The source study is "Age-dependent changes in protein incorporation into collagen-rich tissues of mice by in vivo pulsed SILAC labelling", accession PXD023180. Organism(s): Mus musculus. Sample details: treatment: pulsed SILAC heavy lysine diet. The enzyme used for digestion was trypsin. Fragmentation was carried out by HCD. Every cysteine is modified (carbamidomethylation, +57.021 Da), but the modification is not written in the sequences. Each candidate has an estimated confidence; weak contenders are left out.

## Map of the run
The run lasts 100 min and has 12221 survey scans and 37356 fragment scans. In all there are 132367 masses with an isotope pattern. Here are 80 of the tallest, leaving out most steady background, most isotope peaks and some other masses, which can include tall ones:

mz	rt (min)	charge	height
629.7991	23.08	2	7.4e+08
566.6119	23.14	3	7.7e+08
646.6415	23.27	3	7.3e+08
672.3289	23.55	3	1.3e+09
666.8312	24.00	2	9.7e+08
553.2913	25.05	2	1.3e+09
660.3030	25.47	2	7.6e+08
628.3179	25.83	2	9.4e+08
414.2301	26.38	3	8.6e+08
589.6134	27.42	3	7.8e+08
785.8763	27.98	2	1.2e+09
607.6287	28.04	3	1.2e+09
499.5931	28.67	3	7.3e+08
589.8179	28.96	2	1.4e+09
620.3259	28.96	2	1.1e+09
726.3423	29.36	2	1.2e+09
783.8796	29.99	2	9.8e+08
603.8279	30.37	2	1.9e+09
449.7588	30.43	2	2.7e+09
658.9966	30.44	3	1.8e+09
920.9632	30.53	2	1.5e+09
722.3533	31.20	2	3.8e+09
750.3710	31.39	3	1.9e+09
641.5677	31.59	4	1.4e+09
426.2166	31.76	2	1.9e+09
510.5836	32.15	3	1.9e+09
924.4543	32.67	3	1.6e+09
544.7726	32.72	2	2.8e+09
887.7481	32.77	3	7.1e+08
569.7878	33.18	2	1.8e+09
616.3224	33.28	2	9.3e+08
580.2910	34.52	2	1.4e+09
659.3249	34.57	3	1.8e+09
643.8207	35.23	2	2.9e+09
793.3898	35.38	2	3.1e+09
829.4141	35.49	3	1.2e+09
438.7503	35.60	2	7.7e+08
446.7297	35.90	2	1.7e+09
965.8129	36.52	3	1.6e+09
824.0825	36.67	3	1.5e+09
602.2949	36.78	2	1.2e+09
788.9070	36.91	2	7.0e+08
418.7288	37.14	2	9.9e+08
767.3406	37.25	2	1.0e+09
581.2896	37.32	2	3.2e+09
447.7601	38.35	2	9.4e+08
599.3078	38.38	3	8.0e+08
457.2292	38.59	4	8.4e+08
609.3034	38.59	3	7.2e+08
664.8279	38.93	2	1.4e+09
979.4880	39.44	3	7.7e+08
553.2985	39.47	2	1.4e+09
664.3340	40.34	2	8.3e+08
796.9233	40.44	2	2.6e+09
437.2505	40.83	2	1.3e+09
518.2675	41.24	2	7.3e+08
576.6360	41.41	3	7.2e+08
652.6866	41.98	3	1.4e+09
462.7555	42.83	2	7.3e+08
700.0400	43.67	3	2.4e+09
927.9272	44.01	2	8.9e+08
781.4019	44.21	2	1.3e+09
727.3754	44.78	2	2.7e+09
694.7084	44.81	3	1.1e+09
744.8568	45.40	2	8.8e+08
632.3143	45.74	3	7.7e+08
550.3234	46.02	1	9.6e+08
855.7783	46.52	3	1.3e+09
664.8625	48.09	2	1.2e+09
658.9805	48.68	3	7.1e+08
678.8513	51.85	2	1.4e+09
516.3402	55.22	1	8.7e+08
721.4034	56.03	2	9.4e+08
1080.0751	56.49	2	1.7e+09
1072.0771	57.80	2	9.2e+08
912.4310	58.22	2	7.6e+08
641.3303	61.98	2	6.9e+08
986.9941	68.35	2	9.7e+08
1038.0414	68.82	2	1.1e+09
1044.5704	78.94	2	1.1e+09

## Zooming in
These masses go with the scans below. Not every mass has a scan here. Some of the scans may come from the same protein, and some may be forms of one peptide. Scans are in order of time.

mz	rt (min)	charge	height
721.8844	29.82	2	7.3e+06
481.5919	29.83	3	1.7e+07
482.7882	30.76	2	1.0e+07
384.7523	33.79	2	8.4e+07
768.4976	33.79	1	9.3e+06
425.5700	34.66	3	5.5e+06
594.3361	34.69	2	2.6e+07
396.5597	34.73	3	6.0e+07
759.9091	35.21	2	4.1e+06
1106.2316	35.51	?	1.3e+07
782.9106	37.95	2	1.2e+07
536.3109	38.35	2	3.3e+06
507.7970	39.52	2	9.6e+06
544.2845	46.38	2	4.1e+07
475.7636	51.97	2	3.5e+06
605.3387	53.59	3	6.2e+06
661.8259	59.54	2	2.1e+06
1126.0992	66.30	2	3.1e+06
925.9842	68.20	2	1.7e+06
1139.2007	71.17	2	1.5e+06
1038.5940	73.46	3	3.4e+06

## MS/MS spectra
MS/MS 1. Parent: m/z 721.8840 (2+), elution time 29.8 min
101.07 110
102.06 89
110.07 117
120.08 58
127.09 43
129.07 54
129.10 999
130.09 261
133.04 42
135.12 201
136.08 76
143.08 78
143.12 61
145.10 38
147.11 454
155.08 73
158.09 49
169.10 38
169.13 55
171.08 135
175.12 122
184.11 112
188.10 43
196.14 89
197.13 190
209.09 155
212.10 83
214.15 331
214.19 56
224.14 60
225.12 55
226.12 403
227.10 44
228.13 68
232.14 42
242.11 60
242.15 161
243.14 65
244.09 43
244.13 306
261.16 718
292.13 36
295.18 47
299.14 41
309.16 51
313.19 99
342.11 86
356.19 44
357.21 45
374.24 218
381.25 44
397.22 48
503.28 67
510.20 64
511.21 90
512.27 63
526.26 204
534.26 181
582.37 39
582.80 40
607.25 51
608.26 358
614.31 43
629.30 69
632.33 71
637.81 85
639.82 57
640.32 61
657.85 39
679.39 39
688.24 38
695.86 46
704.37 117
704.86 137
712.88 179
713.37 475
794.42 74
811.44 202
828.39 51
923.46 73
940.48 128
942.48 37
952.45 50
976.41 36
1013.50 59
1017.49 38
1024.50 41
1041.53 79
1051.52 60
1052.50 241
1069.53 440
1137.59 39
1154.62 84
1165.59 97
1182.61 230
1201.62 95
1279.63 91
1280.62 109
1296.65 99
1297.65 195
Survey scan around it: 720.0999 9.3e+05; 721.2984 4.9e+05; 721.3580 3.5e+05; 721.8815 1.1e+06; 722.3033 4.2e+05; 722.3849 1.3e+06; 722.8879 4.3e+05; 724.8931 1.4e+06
What each peak is: 129.10 y(1)-H2O, 261.16 y(2), 713.37 p-NH3^2, 147.11 y(1), 1069.53 b(9), 214.15 a(2), 244.13 y(2)-NH3, 130.09 y(1)-NH3, 1052.50 b(9)-NH3, 1182.61 b(10), 374.24 y(3), 526.26 b(9)-H2O^2, 811.44 b(7), 712.88 p-H2O^2, 242.15 b(2), 940.48 b(8), 101.07 a(1), 1280.62 b(11)-NH3 13C, 1296.65 b(11), 313.19 b(3), 1165.59 b(10)-NH3, 1201.62 y(10), 1279.63 b(11)-NH3, 102.06 immonium E, 1154.62 a(10), 1041.53 a(9), 794.42 b(7)-NH3, 923.46 b(8)-NH3, 632.33 y(5), 228.13 internal-LN, 503.28 y(4), 243.14 y(2)-H2O, 640.32 b(11)-NH3^2, 1051.52 b(9)-H2O, 224.14 b(2)-H2O, 639.82 b(11)-H2O^2, 225.12 b(2)-NH3, 397.22 b(7)-H2O^2, 295.18 b(3)-H2O, 357.21 y(3)-NH3, 614.31 y(5)-H2O, 582.80 b(10)-H2O^2, 679.39 b(6)-NH3, 657.85 y(11)^2, 582.37 b(5), 1017.49 y(8)
Possible identities:
1) QLAIRNDEELNK (0.99)

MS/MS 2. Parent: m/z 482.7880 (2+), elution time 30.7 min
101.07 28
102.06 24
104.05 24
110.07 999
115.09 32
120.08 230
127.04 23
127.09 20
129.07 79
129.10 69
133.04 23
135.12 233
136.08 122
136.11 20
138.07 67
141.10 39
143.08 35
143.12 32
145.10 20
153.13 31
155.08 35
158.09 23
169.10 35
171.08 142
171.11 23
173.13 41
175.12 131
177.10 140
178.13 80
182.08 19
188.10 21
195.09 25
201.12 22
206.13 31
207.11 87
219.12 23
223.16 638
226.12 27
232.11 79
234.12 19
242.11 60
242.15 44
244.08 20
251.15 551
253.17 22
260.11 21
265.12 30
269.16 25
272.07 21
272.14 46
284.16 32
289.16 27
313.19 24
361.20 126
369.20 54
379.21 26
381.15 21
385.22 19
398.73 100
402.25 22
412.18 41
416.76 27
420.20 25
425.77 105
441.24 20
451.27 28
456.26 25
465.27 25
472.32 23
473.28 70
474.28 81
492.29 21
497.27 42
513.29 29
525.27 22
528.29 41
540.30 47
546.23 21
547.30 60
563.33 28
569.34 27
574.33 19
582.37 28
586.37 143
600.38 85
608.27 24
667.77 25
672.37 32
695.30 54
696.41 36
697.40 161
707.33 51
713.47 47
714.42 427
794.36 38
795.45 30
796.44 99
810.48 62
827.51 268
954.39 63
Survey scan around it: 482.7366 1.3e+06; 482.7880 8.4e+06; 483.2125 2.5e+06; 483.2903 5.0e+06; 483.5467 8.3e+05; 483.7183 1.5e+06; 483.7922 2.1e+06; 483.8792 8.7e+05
What each peak is: 110.07 immonium H, 223.16 a(2), 251.15 b(2), 714.42 y(6), 827.51 y(7), 697.40 y(6)-NH3, 586.37 y(5), 361.20 b(3)-H2O, 474.28 p-NH3^2, 473.28 y(4), 810.48 y(7)-NH3, 272.14 y(2)-NH3, 242.15 internal-LQ, 563.33 b(5), 101.07 immonium Q, 569.34 y(5)-NH3, 416.76 b(7)^2, 289.16 y(2), 379.21 b(3), 456.26 y(4)-NH3, 313.19 internal-QLA, 402.25 y(3), 492.29 b(4), 385.22 y(3)-NH3
Possible identities:
1) HLQLAIRN (0.99)

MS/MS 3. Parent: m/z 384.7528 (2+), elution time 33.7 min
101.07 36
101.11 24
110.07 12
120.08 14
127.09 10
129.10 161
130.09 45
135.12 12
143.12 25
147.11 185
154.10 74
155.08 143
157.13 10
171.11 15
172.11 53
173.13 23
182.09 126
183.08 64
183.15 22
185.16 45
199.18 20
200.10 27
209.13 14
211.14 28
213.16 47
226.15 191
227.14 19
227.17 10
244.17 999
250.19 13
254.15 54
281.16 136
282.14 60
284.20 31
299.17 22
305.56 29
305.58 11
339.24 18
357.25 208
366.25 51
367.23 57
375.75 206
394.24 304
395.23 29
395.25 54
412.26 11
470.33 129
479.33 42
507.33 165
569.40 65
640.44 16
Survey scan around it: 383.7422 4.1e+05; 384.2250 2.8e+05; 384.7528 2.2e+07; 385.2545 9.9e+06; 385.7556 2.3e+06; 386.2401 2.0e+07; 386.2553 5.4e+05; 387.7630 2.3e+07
What each peak is: 244.17 y(2), 394.24 b(4)-H2O, 357.25 y(3), 375.75 p-H2O^2, 226.15 y(2)-H2O, 147.11 y(1), 507.33 b(5)-H2O, 129.10 y(1)-H2O, 281.16 b(3)-H2O, 470.33 y(4), 182.09 b(2)-H2O, 569.40 y(5), 183.08 b(2)-NH3, 282.14 b(3)-NH3, 172.11 a(2), 213.16 internal-VL, 185.16 internal-VL-CO, 130.09 y(1)-NH3, 101.07 a(1), 284.20 internal-AVL, 395.23 b(4)-NH3, 211.14 internal-LP, 200.10 b(2), 143.12 internal-AV-CO, 101.11 immonium K, 183.15 internal-LP-CO, 299.17 b(3), 199.18 internal-LL-CO, 227.14 y(2)-NH3, 339.24 y(3)-H2O, 640.44 y(6), 171.11 internal-AV, 412.26 b(4), 227.17 internal-LL
Possible identities:
1) QAVLLPK (0.99)

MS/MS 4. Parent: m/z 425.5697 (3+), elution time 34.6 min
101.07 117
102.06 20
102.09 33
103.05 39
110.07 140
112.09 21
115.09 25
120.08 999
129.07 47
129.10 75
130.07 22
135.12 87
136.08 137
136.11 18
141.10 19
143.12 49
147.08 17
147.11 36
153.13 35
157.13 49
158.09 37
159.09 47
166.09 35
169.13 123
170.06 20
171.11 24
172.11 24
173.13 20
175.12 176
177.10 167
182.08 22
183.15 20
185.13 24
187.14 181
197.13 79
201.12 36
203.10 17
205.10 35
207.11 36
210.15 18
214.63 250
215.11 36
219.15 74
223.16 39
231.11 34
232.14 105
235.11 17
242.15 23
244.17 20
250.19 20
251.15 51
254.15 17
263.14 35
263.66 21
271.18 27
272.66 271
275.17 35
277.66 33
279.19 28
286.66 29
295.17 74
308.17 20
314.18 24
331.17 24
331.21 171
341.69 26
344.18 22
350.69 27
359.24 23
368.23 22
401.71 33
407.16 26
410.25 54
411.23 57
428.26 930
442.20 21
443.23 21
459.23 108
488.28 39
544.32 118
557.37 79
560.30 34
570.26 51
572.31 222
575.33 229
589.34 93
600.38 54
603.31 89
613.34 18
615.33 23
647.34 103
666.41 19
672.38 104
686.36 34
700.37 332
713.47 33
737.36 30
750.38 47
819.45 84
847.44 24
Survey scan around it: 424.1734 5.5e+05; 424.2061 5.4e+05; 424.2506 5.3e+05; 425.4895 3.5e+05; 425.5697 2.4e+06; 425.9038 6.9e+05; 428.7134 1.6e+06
What each peak is: 120.08 immonium F, 428.26 y(4), 700.37 b(7), 214.63 y(4)^2, 575.33 y(5), 572.31 b(6), 175.12 y(1), 331.21 y(3), 169.13 internal-PV-CO, 544.32 a(6), 101.07 immonium Q, 459.23 b(5), 232.14 y(2), 672.38 a(7), 819.45 a(8), 197.13 internal-PV, 411.23 y(4)-NH3, 410.25 y(4)-H2O, 143.12 internal-GL-CO, 129.07 internal-AG, 158.09 y(1)-NH3, 215.11 y(2)-NH3, 686.36 y(6)-NH3, 277.66 b(6)-H2O^2, 286.66 b(6)^2, 350.69 b(7)^2, 341.69 b(7)-H2O^2, 331.17 b(3), 171.11 internal-GL, 847.44 b(8), 314.18 y(3)-NH3, 242.15 internal-LQ, 442.20 b(5)-NH3, 112.09 immonium R-NH3, 254.15 internal-PVG, 147.08 a(2)
Possible identities:
1) SSRAGLQFPVGR (0.99)

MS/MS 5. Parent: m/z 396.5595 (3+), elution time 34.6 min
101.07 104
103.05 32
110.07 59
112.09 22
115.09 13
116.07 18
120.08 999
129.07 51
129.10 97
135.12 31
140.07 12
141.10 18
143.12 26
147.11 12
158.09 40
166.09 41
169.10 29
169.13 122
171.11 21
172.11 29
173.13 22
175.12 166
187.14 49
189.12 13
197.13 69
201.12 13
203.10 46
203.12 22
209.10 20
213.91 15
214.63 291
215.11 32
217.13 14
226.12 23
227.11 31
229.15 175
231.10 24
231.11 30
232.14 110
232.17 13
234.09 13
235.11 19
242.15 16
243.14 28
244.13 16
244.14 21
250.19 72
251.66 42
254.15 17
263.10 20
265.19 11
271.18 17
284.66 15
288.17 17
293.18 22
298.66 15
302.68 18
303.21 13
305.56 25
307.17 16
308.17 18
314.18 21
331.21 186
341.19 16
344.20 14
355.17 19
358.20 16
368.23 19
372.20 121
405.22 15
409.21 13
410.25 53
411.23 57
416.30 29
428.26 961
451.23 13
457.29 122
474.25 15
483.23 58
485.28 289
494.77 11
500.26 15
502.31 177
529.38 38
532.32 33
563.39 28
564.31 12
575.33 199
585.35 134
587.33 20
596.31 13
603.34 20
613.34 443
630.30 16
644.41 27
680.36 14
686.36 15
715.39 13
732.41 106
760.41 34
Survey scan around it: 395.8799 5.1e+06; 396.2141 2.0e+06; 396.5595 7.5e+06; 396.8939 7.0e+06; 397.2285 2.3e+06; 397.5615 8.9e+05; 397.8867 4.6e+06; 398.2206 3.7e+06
Compared with scan 4, the neutral mass is about 87.03 Da lighter. Recurring here: that scan's y(1), y(2), y(3), y(4), y(4)^2 and y(5). Shifted by that mass, divided by the ion's charge: that scan's b(3) to 244.14 (b(2) here), b(5) to 372.20 (b(4) here), b(6) to 485.28 (b(5) here), b(6)^2 to 243.14 (b(5)^2 here), b(7) to 613.34 (b(6) here).
What each peak is: 120.08 immonium F, 428.26 y(4), 613.34 b(6), 214.63 y(4)^2, 485.28 b(5), 575.33 y(5), 331.21 y(3), 175.12 y(1), 585.35 a(6), 169.13 internal-PV-CO, 457.29 a(5), 372.20 b(4), 232.14 y(2), 732.41 a(7), 101.07 immonium Q, 197.13 internal-PV, 411.23 y(4)-NH3, 410.25 y(4)-H2O, 129.07 internal-AG, 158.09 b(3)^2, 760.41 b(7), 215.11 y(2)-NH3, 227.11 b(2)-NH3, 243.14 b(5)^2, 143.12 internal-GL-CO, 112.09 immonium R-NH3, 244.14 b(2), 314.18 y(3)-NH3, 171.11 internal-GL, 355.17 b(4)-NH3, 254.15 internal-PVG, 288.17 y(5)^2, 307.17 b(6)^2, 242.15 internal-LQ, 298.66 b(6)-NH3^2, 686.36 y(6)-NH3, 596.31 b(6)-NH3
Possible identities:
1) SRAGLQFPVGR (0.99)

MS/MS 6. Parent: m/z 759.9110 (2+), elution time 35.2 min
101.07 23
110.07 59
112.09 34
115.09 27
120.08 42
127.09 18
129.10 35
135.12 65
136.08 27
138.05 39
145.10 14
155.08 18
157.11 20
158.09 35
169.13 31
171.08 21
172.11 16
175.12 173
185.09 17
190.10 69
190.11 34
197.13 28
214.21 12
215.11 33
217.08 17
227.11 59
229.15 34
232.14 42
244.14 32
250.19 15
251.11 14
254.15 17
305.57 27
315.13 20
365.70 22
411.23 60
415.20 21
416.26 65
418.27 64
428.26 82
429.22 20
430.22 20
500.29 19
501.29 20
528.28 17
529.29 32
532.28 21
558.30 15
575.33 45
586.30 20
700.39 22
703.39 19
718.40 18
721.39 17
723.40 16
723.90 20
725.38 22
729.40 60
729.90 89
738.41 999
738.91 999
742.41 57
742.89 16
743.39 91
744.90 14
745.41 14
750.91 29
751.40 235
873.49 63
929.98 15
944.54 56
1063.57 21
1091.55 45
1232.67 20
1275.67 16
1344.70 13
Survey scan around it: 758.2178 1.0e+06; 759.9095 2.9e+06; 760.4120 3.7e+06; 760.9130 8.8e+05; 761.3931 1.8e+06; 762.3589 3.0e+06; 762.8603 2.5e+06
Against scan 4, the neutral mass is about 244.12 Da heavier. Recurring here: that scan's y(1), y(2), y(4) and y(5). Moved by the same mass: scan 4's b(8) to 1091.55 (b(10) here).
What each peak is: 751.40 p-NH3^2, 175.12 y(1), 428.26 y(4), 873.49 y(8), 411.23 y(4)-NH3, 227.11 b(2)-NH3, 944.54 y(9), 1091.55 b(10), 575.33 y(5), 120.08 immonium F, 232.14 y(2), 158.09 y(1)-NH3, 112.09 immonium R-NH3, 215.11 y(2)-NH3, 244.14 b(2), 750.91 p-H2O^2, 101.07 immonium Q, 1063.57 a(10), 157.11 y(1)-H2O, 703.39 y(6), 254.15 internal-PVG, 1275.67 y(12), 558.30 y(5)-NH3, 1344.70 b(13)
Possible identities:
1) SRSSR[Deamidated]AGLQFPVGR (0.85)

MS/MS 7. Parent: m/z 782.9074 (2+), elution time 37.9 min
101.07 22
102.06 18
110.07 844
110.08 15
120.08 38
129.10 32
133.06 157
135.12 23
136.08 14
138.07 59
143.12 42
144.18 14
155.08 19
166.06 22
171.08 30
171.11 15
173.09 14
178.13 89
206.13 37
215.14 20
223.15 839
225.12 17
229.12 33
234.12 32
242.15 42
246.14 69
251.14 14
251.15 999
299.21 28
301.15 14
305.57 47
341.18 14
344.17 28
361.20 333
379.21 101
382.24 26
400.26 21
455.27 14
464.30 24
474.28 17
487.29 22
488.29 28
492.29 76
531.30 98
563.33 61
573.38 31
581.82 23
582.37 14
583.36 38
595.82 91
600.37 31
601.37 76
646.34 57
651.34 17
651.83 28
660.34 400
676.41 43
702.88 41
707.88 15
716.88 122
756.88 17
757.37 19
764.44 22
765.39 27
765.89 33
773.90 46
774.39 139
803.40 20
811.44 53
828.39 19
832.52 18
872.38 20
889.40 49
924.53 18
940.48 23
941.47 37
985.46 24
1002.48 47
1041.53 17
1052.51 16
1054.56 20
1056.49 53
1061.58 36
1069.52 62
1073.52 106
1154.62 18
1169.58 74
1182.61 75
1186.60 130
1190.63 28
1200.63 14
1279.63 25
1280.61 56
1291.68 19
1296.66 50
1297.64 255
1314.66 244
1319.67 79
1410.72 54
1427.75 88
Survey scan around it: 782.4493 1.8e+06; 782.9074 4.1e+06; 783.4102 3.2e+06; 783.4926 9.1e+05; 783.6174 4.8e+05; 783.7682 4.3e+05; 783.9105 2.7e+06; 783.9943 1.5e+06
Against scan 2, the neutral mass is about 600.24 Da heavier. Shared peaks include scan 2's b(2), b(3), b(4) and b(5). Moved by the same mass, divided by the ion's charge: scan 2's b(7)^2 to 716.88 (b(12)^2 here), y(2) to 889.40 (y(7) here), y(3) to 1002.48 (y(8) here), y(4) to 1073.52 (y(9) here), y(5) to 1186.60 (y(10) here).
What each peak is: 251.15 b(2), 110.07 immonium H, 223.15 a(2), 660.34 b(11)^2, 361.20 b(3)-H2O, 1297.64 y(11)-NH3, 1314.66 y(11), 133.06 y(1), 774.39 p-NH3^2, 1186.60 y(10), 716.88 b(12)^2, 1073.52 y(9), 379.21 b(3), 531.30 b(9)^2, 595.82 b(10)^2, 1427.75 y(12), 1319.67 b(11), 492.29 b(4), 1169.58 y(10)-NH3, 246.14 y(2), 563.33 b(5), 1410.72 y(12)-NH3, 1056.49 y(9)-NH3, 1296.66 y(11)-H2O, 889.40 y(7), 1002.48 y(8), 773.90 p-H2O^2, 676.41 b(6), 242.15 internal-LQ, 1061.58 b(9), 229.12 y(2)-NH3, 651.83 b(11)-NH3^2, 1190.63 b(10), 464.30 a(4), 985.46 y(8)-NH3, 101.07 immonium Q, 872.38 y(7)-NH3, 1291.68 a(11), 832.52 b(7), 102.06 immonium E, 474.28 b(4)-H2O, 651.34 b(11)-H2O^2, 707.88 b(12)-H2O^2, 455.27 internal-AIRN
Possible identities:
1) HLQLAIRNDEELN (0.99)

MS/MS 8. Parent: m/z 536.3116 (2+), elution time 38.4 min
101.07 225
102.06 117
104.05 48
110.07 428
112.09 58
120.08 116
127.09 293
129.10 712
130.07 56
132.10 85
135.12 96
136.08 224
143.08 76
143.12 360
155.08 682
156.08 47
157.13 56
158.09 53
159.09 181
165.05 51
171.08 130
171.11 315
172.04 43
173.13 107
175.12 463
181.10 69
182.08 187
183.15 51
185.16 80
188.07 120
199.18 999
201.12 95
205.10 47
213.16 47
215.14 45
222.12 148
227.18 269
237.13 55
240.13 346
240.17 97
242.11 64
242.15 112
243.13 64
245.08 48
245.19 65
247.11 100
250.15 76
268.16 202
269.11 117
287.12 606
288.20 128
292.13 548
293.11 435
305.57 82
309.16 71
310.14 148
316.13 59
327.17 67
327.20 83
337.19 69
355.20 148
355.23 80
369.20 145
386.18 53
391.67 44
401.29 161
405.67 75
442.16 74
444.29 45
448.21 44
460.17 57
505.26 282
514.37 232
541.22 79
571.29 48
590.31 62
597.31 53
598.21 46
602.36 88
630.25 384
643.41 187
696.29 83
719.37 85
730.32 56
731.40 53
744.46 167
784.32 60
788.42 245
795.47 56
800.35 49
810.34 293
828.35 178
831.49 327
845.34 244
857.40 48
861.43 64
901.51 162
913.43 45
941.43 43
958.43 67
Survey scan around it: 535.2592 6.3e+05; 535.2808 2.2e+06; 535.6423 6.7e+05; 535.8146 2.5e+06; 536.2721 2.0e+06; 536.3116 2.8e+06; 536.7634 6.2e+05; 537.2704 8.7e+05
What each peak is: 175.12 y(1), 143.12 a(2), 171.11 b(2), 788.42 y(8), 901.51 y(9), 102.06 immonium E, 602.36 y(6), 112.09 immonium R-NH3, 731.40 y(7), 158.09 y(1)-NH3, 444.29 y(4)
Possible identities:
1) AVLGESAGLVR (0.90)

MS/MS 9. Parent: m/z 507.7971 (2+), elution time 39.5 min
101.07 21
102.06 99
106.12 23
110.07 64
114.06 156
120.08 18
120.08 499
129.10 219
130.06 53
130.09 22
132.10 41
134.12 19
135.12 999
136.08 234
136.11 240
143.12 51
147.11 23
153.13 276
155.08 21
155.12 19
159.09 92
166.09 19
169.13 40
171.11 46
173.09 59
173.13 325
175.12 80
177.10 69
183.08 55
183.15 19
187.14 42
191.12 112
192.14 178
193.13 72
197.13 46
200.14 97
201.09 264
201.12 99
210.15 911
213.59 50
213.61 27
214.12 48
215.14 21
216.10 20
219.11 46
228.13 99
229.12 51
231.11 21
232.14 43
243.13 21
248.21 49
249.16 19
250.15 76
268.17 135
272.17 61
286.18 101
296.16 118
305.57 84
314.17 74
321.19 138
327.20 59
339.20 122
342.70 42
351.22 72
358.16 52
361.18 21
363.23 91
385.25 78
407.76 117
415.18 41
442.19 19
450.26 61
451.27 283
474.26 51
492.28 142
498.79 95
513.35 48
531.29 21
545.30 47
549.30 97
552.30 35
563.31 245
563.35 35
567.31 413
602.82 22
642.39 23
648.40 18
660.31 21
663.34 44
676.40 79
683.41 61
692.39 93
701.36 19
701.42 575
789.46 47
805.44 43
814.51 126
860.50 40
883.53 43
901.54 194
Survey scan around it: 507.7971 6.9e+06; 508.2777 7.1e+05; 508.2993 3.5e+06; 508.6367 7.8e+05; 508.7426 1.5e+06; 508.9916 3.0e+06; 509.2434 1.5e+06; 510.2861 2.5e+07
What each peak is: 135.12 y(1)-H2O, 210.15 y(2), 567.31 y(5), 153.13 y(1), 563.31 b(5), 136.11 y(1)-NH3, 192.14 y(2)-H2O, 321.19 y(3)-H2O, 339.20 y(3), 296.16 internal-LEA-H2O, 102.06 immonium E, 549.30 y(5)-H2O, 498.79 p-H2O^2, 676.40 b(6), 314.17 internal-LEA, 193.13 y(2)-NH3, 358.16 internal-DLE, 248.21 b(2), 545.30 b(5)-H2O, 805.44 b(7), 415.18 internal-DLEG, 648.40 a(6)
Possible identities:
1) K[Label:13C(6)]LEADLEGK[Label:13C(6)] (0.99)

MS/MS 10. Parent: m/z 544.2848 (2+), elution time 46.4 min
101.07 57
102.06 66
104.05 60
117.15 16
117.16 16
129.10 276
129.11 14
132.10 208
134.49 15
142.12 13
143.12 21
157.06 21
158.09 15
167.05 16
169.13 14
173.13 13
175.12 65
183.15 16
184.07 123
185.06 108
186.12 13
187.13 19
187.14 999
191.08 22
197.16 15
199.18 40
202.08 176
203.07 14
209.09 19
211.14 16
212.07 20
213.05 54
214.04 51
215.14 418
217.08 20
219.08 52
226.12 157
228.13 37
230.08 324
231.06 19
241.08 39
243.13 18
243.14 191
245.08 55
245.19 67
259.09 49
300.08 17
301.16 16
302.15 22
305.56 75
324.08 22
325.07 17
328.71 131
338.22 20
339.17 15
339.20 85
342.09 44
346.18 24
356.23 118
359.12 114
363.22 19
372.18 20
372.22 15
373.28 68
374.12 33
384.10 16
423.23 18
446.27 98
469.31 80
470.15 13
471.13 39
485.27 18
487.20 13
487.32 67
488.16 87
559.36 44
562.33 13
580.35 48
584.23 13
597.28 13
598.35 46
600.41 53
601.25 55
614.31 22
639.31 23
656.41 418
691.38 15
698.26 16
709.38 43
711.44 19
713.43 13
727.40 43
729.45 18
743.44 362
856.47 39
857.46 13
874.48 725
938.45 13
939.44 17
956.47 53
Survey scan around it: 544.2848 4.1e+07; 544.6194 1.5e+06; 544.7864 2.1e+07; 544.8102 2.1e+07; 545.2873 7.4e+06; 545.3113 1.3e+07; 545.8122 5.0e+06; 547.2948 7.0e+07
What each peak is: 230.08 b(2), 132.10 y(1), 202.08 a(2), 356.23 internal-LNK, 359.12 b(3), 488.16 b(4), 469.31 y(4)-H2O, 373.28 y(3), 487.32 y(4), 245.19 y(2), 102.06 immonium E, 601.25 b(5), 213.05 b(2)-NH3, 956.47 b(8), 600.41 y(5), 342.09 b(3)-NH3, 471.13 b(4)-NH3, 374.12 internal-DEE, 212.07 b(2)-H2O, 372.18 internal-EEL, 711.44 y(6)-H2O, 729.45 y(6), 485.27 internal-ELNK, 939.44 b(8)-NH3, 698.26 b(6)-NH3, 938.45 b(8)-H2O, 487.20 internal-DEEL, 470.15 b(4)-H2O
Possible identities:
1) NDEELNKLL (0.99)

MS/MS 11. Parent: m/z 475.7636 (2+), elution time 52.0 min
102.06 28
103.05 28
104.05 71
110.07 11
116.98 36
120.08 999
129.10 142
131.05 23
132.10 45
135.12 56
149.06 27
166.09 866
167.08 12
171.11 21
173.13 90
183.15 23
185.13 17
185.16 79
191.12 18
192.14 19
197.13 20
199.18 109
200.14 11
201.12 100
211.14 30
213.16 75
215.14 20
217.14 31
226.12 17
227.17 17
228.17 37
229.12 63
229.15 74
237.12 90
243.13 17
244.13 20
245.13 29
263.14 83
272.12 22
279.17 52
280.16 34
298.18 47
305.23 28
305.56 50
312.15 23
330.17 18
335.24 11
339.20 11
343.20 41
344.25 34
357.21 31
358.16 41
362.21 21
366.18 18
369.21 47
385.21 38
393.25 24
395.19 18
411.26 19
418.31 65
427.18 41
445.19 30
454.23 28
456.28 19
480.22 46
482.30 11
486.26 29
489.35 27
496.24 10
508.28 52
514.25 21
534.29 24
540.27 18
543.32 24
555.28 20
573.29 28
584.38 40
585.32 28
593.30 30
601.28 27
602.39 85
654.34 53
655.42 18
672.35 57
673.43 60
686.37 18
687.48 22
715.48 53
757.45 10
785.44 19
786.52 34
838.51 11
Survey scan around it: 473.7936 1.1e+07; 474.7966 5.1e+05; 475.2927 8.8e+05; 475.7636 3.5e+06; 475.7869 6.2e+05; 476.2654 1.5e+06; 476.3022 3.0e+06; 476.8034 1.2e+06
What each peak is: 120.08 immonium F, 166.09 y(1), 201.12 internal-SL, 173.13 internal-SL-CO, 229.12 internal-DL, 672.35 b(6), 654.34 b(6)-H2O, 279.17 y(2), 343.20 b(3), 358.16 internal-DLE, 228.17 b(2), 357.21 internal-KDL, 211.14 b(2)-NH3, 445.19 internal-DLES, 486.26 internal-KDLE, 102.06 immonium E, 585.32 b(5), 312.15 internal-LES-H2O, 244.13 internal-KD, 215.14 internal-LE-CO, 456.28 b(4), 785.44 b(7), 330.17 internal-LES, 243.13 internal-LE, 757.45 a(7)
Possible identities:
1) VKDLESLF (0.98)

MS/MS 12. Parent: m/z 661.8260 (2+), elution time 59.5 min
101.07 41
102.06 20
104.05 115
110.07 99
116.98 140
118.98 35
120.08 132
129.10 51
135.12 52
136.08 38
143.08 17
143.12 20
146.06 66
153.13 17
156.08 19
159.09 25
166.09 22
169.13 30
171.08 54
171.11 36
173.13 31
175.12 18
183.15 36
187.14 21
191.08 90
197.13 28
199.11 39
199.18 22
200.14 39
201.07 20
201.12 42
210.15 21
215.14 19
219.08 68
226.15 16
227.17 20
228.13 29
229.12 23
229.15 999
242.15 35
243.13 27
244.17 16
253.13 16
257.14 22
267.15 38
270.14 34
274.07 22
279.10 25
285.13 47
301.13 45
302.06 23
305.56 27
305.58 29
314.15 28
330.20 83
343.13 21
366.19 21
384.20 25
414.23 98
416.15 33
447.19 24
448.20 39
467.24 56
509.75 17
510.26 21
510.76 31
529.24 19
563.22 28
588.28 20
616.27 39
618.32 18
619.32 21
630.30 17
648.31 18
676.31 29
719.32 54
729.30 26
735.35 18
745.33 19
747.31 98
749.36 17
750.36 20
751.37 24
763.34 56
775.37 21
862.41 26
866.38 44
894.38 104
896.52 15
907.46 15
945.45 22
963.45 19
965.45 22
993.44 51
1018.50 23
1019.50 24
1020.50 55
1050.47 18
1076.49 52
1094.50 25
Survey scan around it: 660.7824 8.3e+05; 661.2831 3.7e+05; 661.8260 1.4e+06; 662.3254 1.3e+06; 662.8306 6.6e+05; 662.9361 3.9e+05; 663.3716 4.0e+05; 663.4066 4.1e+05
What each peak is: 229.15 y(2), 120.08 immonium F, 104.05 immonium M, 894.38 b(7), 110.07 immonium H, 747.31 b(6), 191.08 a(2), 330.20 y(3), 219.08 b(2), 719.32 a(6), 1076.49 b(9)-H2O, 993.44 b(8), 285.13 internal-HF, 301.13 internal-YH, 866.38 a(7), 201.12 internal-SL, 448.20 internal-YHF, 199.11 internal-TP, 136.08 immonium Y, 171.11 internal-TP-CO, 416.15 internal-DYH, 173.13 internal-SL-CO, 563.22 internal-DYHF, 314.15 b(3)-H2O, 729.30 b(6)-H2O, 384.20 internal-HFV, 1094.50 b(9), 279.10 internal-DY, 447.19 b(4), 229.12 internal-LD, 965.45 a(8), 257.14 internal-HF-CO, 201.07 b(2)-H2O, 529.24 internal-LDYH
Possible identities:
1) MSLDYHFVTPL (0.99)

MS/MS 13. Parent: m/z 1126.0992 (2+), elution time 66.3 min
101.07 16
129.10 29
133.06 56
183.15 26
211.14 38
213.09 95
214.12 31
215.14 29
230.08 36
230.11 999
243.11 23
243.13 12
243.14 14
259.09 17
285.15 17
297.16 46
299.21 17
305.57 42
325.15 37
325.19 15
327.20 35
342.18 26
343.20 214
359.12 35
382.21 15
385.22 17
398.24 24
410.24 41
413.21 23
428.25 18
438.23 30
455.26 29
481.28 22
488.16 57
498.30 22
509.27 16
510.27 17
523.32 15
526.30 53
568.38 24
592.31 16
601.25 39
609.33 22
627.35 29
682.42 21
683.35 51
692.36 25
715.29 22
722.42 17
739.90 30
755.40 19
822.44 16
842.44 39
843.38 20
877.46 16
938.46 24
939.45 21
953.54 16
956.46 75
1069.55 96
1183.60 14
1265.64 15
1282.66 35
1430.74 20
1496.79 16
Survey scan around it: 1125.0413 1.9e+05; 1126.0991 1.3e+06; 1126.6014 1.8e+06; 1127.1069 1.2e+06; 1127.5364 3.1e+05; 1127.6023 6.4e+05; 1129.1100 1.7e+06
Relative to scan 10, the neutral mass is about 1163.63 Da heavier. Recurring here: scan 10's b(2), b(3), b(4), b(5) and b(8).
What each peak is: 230.11 y(2), 343.20 y(3), 1069.55 b(9), 213.09 y(2)-NH3, 956.46 b(8), 488.16 b(4), 133.06 y(1), 683.35 b(13)-H2O^2, 601.25 b(5), 211.14 internal-LP, 230.08 b(2), 1282.66 b(12), 359.12 b(3), 327.20 internal-LGGV, 214.12 internal-GGV, 739.90 b(14)-H2O^2, 215.14 internal-TI, 183.15 internal-LP-CO, 342.18 internal-QGGV, 692.36 b(13)^2, 938.46 b(8)-H2O, 243.11 internal-QGG, 715.29 b(6), 939.45 b(8)-NH3, 843.38 b(7), 755.40 y(8), 259.09 internal-EE, 1496.79 b(14), 592.31 b(11)^2, 101.07 immonium Q, 325.19 y(3)-H2O, 1265.64 b(12)-NH3, 1183.60 b(11), 243.14 internal-NK, 243.13 internal-EL
Possible identities:
1) NDEELNKLLGGVTIAQGGVLPN (0.98)

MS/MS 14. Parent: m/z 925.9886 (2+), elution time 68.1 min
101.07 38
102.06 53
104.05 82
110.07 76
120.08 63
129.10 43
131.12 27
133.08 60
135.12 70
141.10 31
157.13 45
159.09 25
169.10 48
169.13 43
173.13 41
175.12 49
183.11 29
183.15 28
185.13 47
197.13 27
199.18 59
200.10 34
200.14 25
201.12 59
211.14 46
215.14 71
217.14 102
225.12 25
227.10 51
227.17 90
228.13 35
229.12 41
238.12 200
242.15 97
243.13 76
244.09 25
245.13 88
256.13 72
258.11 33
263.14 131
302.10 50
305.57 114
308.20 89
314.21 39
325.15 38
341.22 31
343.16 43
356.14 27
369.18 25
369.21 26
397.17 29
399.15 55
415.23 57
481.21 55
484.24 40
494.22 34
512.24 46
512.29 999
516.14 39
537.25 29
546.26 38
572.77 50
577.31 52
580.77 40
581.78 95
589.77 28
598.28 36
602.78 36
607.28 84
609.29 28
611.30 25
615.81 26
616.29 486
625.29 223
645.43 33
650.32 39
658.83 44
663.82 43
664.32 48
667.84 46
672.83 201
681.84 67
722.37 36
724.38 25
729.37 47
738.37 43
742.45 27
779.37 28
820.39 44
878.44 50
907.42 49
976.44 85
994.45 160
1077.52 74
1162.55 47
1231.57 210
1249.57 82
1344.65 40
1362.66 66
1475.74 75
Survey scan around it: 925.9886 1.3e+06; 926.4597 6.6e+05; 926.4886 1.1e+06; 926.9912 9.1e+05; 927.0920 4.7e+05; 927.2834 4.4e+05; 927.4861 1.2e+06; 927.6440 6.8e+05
What each peak is: 616.29 b(13)-H2O^2, 625.29 b(13)^2, 1231.57 b(13)-H2O, 672.83 b(14)-H2O^2, 238.12 internal-SPA-H2O, 994.45 b(10), 263.14 y(2), 581.78 b(12)^2, 245.13 y(2)-H2O, 976.44 b(10)-H2O, 104.05 immonium M, 1249.57 b(13), 110.07 immonium H, 1475.74 b(15), 256.13 internal-SPA, 681.84 b(14)^2, 1362.66 b(14), 481.21 b(5), 102.06 immonium E, 572.77 b(12)-H2O^2, 907.42 b(9), 729.37 b(15)-H2O^2, 1162.55 b(12), 820.39 b(8), 343.16 internal-SSPA, 738.37 b(15)^2, 1344.65 b(14)-H2O, 314.21 internal-SIL, 546.26 b(11)^2, 101.07 immonium Q, 200.10 b(2), 537.25 b(11)-H2O^2, 742.45 y(7)-H2O, 369.21 internal-PASI, 611.30 internal-PELSSP
Possible identities:
1) AQGSHPELSSPASILIML (0.99)

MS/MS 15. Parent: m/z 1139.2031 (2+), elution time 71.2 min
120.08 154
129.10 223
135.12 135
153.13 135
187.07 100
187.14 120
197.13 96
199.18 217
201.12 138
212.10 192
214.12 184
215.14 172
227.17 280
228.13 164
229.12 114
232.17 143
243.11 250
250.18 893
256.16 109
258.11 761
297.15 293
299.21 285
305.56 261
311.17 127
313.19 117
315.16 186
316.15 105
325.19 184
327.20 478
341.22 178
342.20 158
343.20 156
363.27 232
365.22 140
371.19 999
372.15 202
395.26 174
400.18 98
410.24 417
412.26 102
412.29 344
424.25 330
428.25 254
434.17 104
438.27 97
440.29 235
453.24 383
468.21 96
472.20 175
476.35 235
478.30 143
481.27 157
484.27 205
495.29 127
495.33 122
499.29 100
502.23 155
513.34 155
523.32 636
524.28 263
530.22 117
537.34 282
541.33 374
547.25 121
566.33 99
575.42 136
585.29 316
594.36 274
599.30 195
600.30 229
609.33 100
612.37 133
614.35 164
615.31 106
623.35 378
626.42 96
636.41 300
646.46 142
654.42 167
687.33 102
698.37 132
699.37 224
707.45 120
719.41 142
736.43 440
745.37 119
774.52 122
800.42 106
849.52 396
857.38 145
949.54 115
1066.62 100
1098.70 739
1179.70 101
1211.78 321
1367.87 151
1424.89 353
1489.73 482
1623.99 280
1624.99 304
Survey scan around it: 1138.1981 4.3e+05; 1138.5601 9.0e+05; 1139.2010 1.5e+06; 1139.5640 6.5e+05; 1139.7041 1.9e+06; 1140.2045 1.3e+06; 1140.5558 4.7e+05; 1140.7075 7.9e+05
What each peak is: 250.18 y(2), 1098.70 y(10), 523.32 b(6)-H2O, 327.20 internal-LGGV, 453.24 internal-PNIQ, 623.35 internal-PNIQAV, 541.33 b(6), 1424.89 y(14), 412.29 a(5), 424.25 internal-VLPN, 1211.78 y(11), 1624.99 y(16) 13C, 636.41 b(7)-H2O, 1623.99 y(16), 227.17 b(2), 524.28 internal-PNIQA, 243.11 internal-QGG, 440.29 b(5), 476.35 y(4), 363.27 y(3), 199.18 a(2), 315.16 internal-GGVT, 214.12 internal-GGV, 325.19 internal-LPN, 341.22 b(4), 654.42 b(7), 228.13 internal-LGG, 513.34 a(6), 1367.87 y(13), 232.17 y(2)-H2O, 646.46 y(6), 575.42 y(5), 135.12 y(1)-H2O, 153.13 y(1), 774.52 y(7), 707.45 b(8)-H2O, 313.19 internal-IAQ, 949.54 b(11)-H2O, 412.26 internal-IQAV, 1179.70 b(13), 1066.62 b(12), 438.27 internal-LPNI, 626.42 a(7)
Possible identities:
1) LLGGVTIAQGGVLPNIQAVLLPK[Label:13C(6)] (0.99)

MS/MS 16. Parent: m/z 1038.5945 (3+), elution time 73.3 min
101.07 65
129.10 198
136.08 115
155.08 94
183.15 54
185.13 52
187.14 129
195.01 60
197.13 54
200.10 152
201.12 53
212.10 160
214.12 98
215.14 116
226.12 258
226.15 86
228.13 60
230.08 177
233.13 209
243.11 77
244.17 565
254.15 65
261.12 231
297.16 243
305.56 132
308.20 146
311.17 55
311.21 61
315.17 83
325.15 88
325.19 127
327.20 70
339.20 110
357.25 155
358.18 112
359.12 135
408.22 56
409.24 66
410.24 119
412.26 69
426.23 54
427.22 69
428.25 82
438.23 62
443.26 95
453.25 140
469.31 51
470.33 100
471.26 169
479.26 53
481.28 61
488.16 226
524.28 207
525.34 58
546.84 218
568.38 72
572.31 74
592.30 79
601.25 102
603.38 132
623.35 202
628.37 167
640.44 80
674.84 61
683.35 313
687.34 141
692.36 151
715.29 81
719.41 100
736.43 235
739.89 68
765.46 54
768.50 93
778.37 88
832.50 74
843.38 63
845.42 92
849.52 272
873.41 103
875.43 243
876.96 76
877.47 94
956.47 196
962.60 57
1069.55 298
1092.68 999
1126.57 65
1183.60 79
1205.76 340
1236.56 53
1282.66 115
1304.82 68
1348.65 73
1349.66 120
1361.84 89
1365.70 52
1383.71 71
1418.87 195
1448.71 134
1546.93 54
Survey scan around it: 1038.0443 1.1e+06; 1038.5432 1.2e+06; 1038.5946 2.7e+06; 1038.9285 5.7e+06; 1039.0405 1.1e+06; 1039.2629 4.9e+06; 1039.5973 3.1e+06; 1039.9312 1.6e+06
Compared with scan 13, this peptide measures about 862.58 Da heavier. Recurring here: scan 13's b(6), b(7), b(8), b(9), b(11), b(11)^2, b(12) and b(13)^2. Moved by the same mass: scan 13's y(2) to 1092.68 (y(10) here), y(3) to 1205.76 (y(11) here).
What each peak is: 1092.68 y(10), 244.17 y(2), 1205.76 y(11), 683.35 b(13)-H2O^2, 1069.55 b(9), 488.16 b(4), 546.84 y(10)^2, 623.35 internal-PNIQAV, 129.10 y(1)-H2O, 956.47 b(8), 1418.87 y(14), 230.08 b(2), 212.10 internal-PN, 357.25 y(3), 200.10 internal-AQ, 692.36 b(13)^2, 453.25 internal-PNIQ, 359.12 b(3), 603.38 y(11)^2, 187.14 internal-TI-CO, 325.19 internal-LPN, 215.14 internal-TI, 1282.66 b(12), 601.25 b(5), 470.33 y(4), 214.12 internal-GGV, 877.47 b(17)^2 13C, 768.50 y(7), 1361.84 y(13), 226.15 y(2)-H2O, 315.17 internal-GGVT, 715.29 b(6), 640.44 y(6), 1183.60 b(11), 592.30 b(11)^2, 243.11 internal-QGG, 876.96 b(17)^2, 1383.71 b(13), 327.20 internal-LGGV, 412.26 internal-IQAV, 739.89 b(14)-H2O^2, 1304.82 y(12), 101.07 immonium Q, 1126.57 b(10), 843.38 b(7), 228.13 internal-LN, 197.13 internal-TI-H2O, 765.46 y(15)-NH3^2, 1546.93 y(15), 201.12 internal-VT, 185.13 internal-IA, 1365.70 b(13)-H2O, 469.31 internal-LNKL
Possible identities:
1) NDEELNKLLGGVTIAQGGVLPNIQAVLLPK (0.99)

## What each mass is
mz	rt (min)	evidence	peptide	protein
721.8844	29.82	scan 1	QLAIRNDEELNK	H2ax (or a close relative)
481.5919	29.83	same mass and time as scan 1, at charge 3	QLAIRNDEELNK	H2ax (or a close relative)
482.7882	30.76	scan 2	HLQLAIRN	H2ax (or a close relative)
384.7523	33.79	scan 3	QAVLLPK	H2ax (or a close relative)
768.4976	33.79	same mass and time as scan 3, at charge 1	QAVLLPK	H2ax (or a close relative)
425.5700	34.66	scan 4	SSRAGLQFPVGR	H2ax (or a close relative)
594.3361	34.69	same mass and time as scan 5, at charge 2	SRAGLQFPVGR	H2ax (or a close relative)
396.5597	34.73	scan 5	SRAGLQFPVGR	H2ax (or a close relative)
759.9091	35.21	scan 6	SRSSR[Deamidated]AGLQFPVGR	H2ax (or a close relative)
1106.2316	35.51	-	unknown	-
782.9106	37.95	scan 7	HLQLAIRNDEELN	H2ax (or a close relative)
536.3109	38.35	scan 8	AVLGESAGLVR	Itih1
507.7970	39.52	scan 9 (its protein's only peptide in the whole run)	K[Label:13C(6)]LEADLEGK[Label:13C(6)]	Cep162 (rests on one peptide)
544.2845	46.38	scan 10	NDEELNKLL	H2ax (or a close relative)
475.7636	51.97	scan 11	VKDLESLF	Lmnb2
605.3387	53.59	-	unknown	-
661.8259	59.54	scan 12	MSLDYHFVTPL	Itih1
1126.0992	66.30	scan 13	NDEELNKLLGGVTIAQGGVLPN	H2ax (or a close relative)
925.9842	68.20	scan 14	AQGSHPELSSPASILIML	Itih1
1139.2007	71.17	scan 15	LLGGVTIAQGGVLPNIQAVLLPK[Label:13C(6)]	H2ax (or a close relative)
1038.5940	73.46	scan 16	NDEELNKLLGGVTIAQGGVLPNIQAVLLPK	H2ax (or a close relative)

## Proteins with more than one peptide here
- Scans 1, 2, 3, 4, 5, 6, 7, 10, 13, 15 and 16: 11 peptides of Histone H2AX (H2ax, P27661). These scans cover residues 17-30 and 83-119 of its 143 residues. Each could also come from a close relative.
- Scans 8, 12 and 14: 3 peptides of Inter-alpha-trypsin inhibitor heavy chain H1 (Itih1, Q61702). These scans cover residues 124-134, 381-398 and 593-603 of its 907 residues.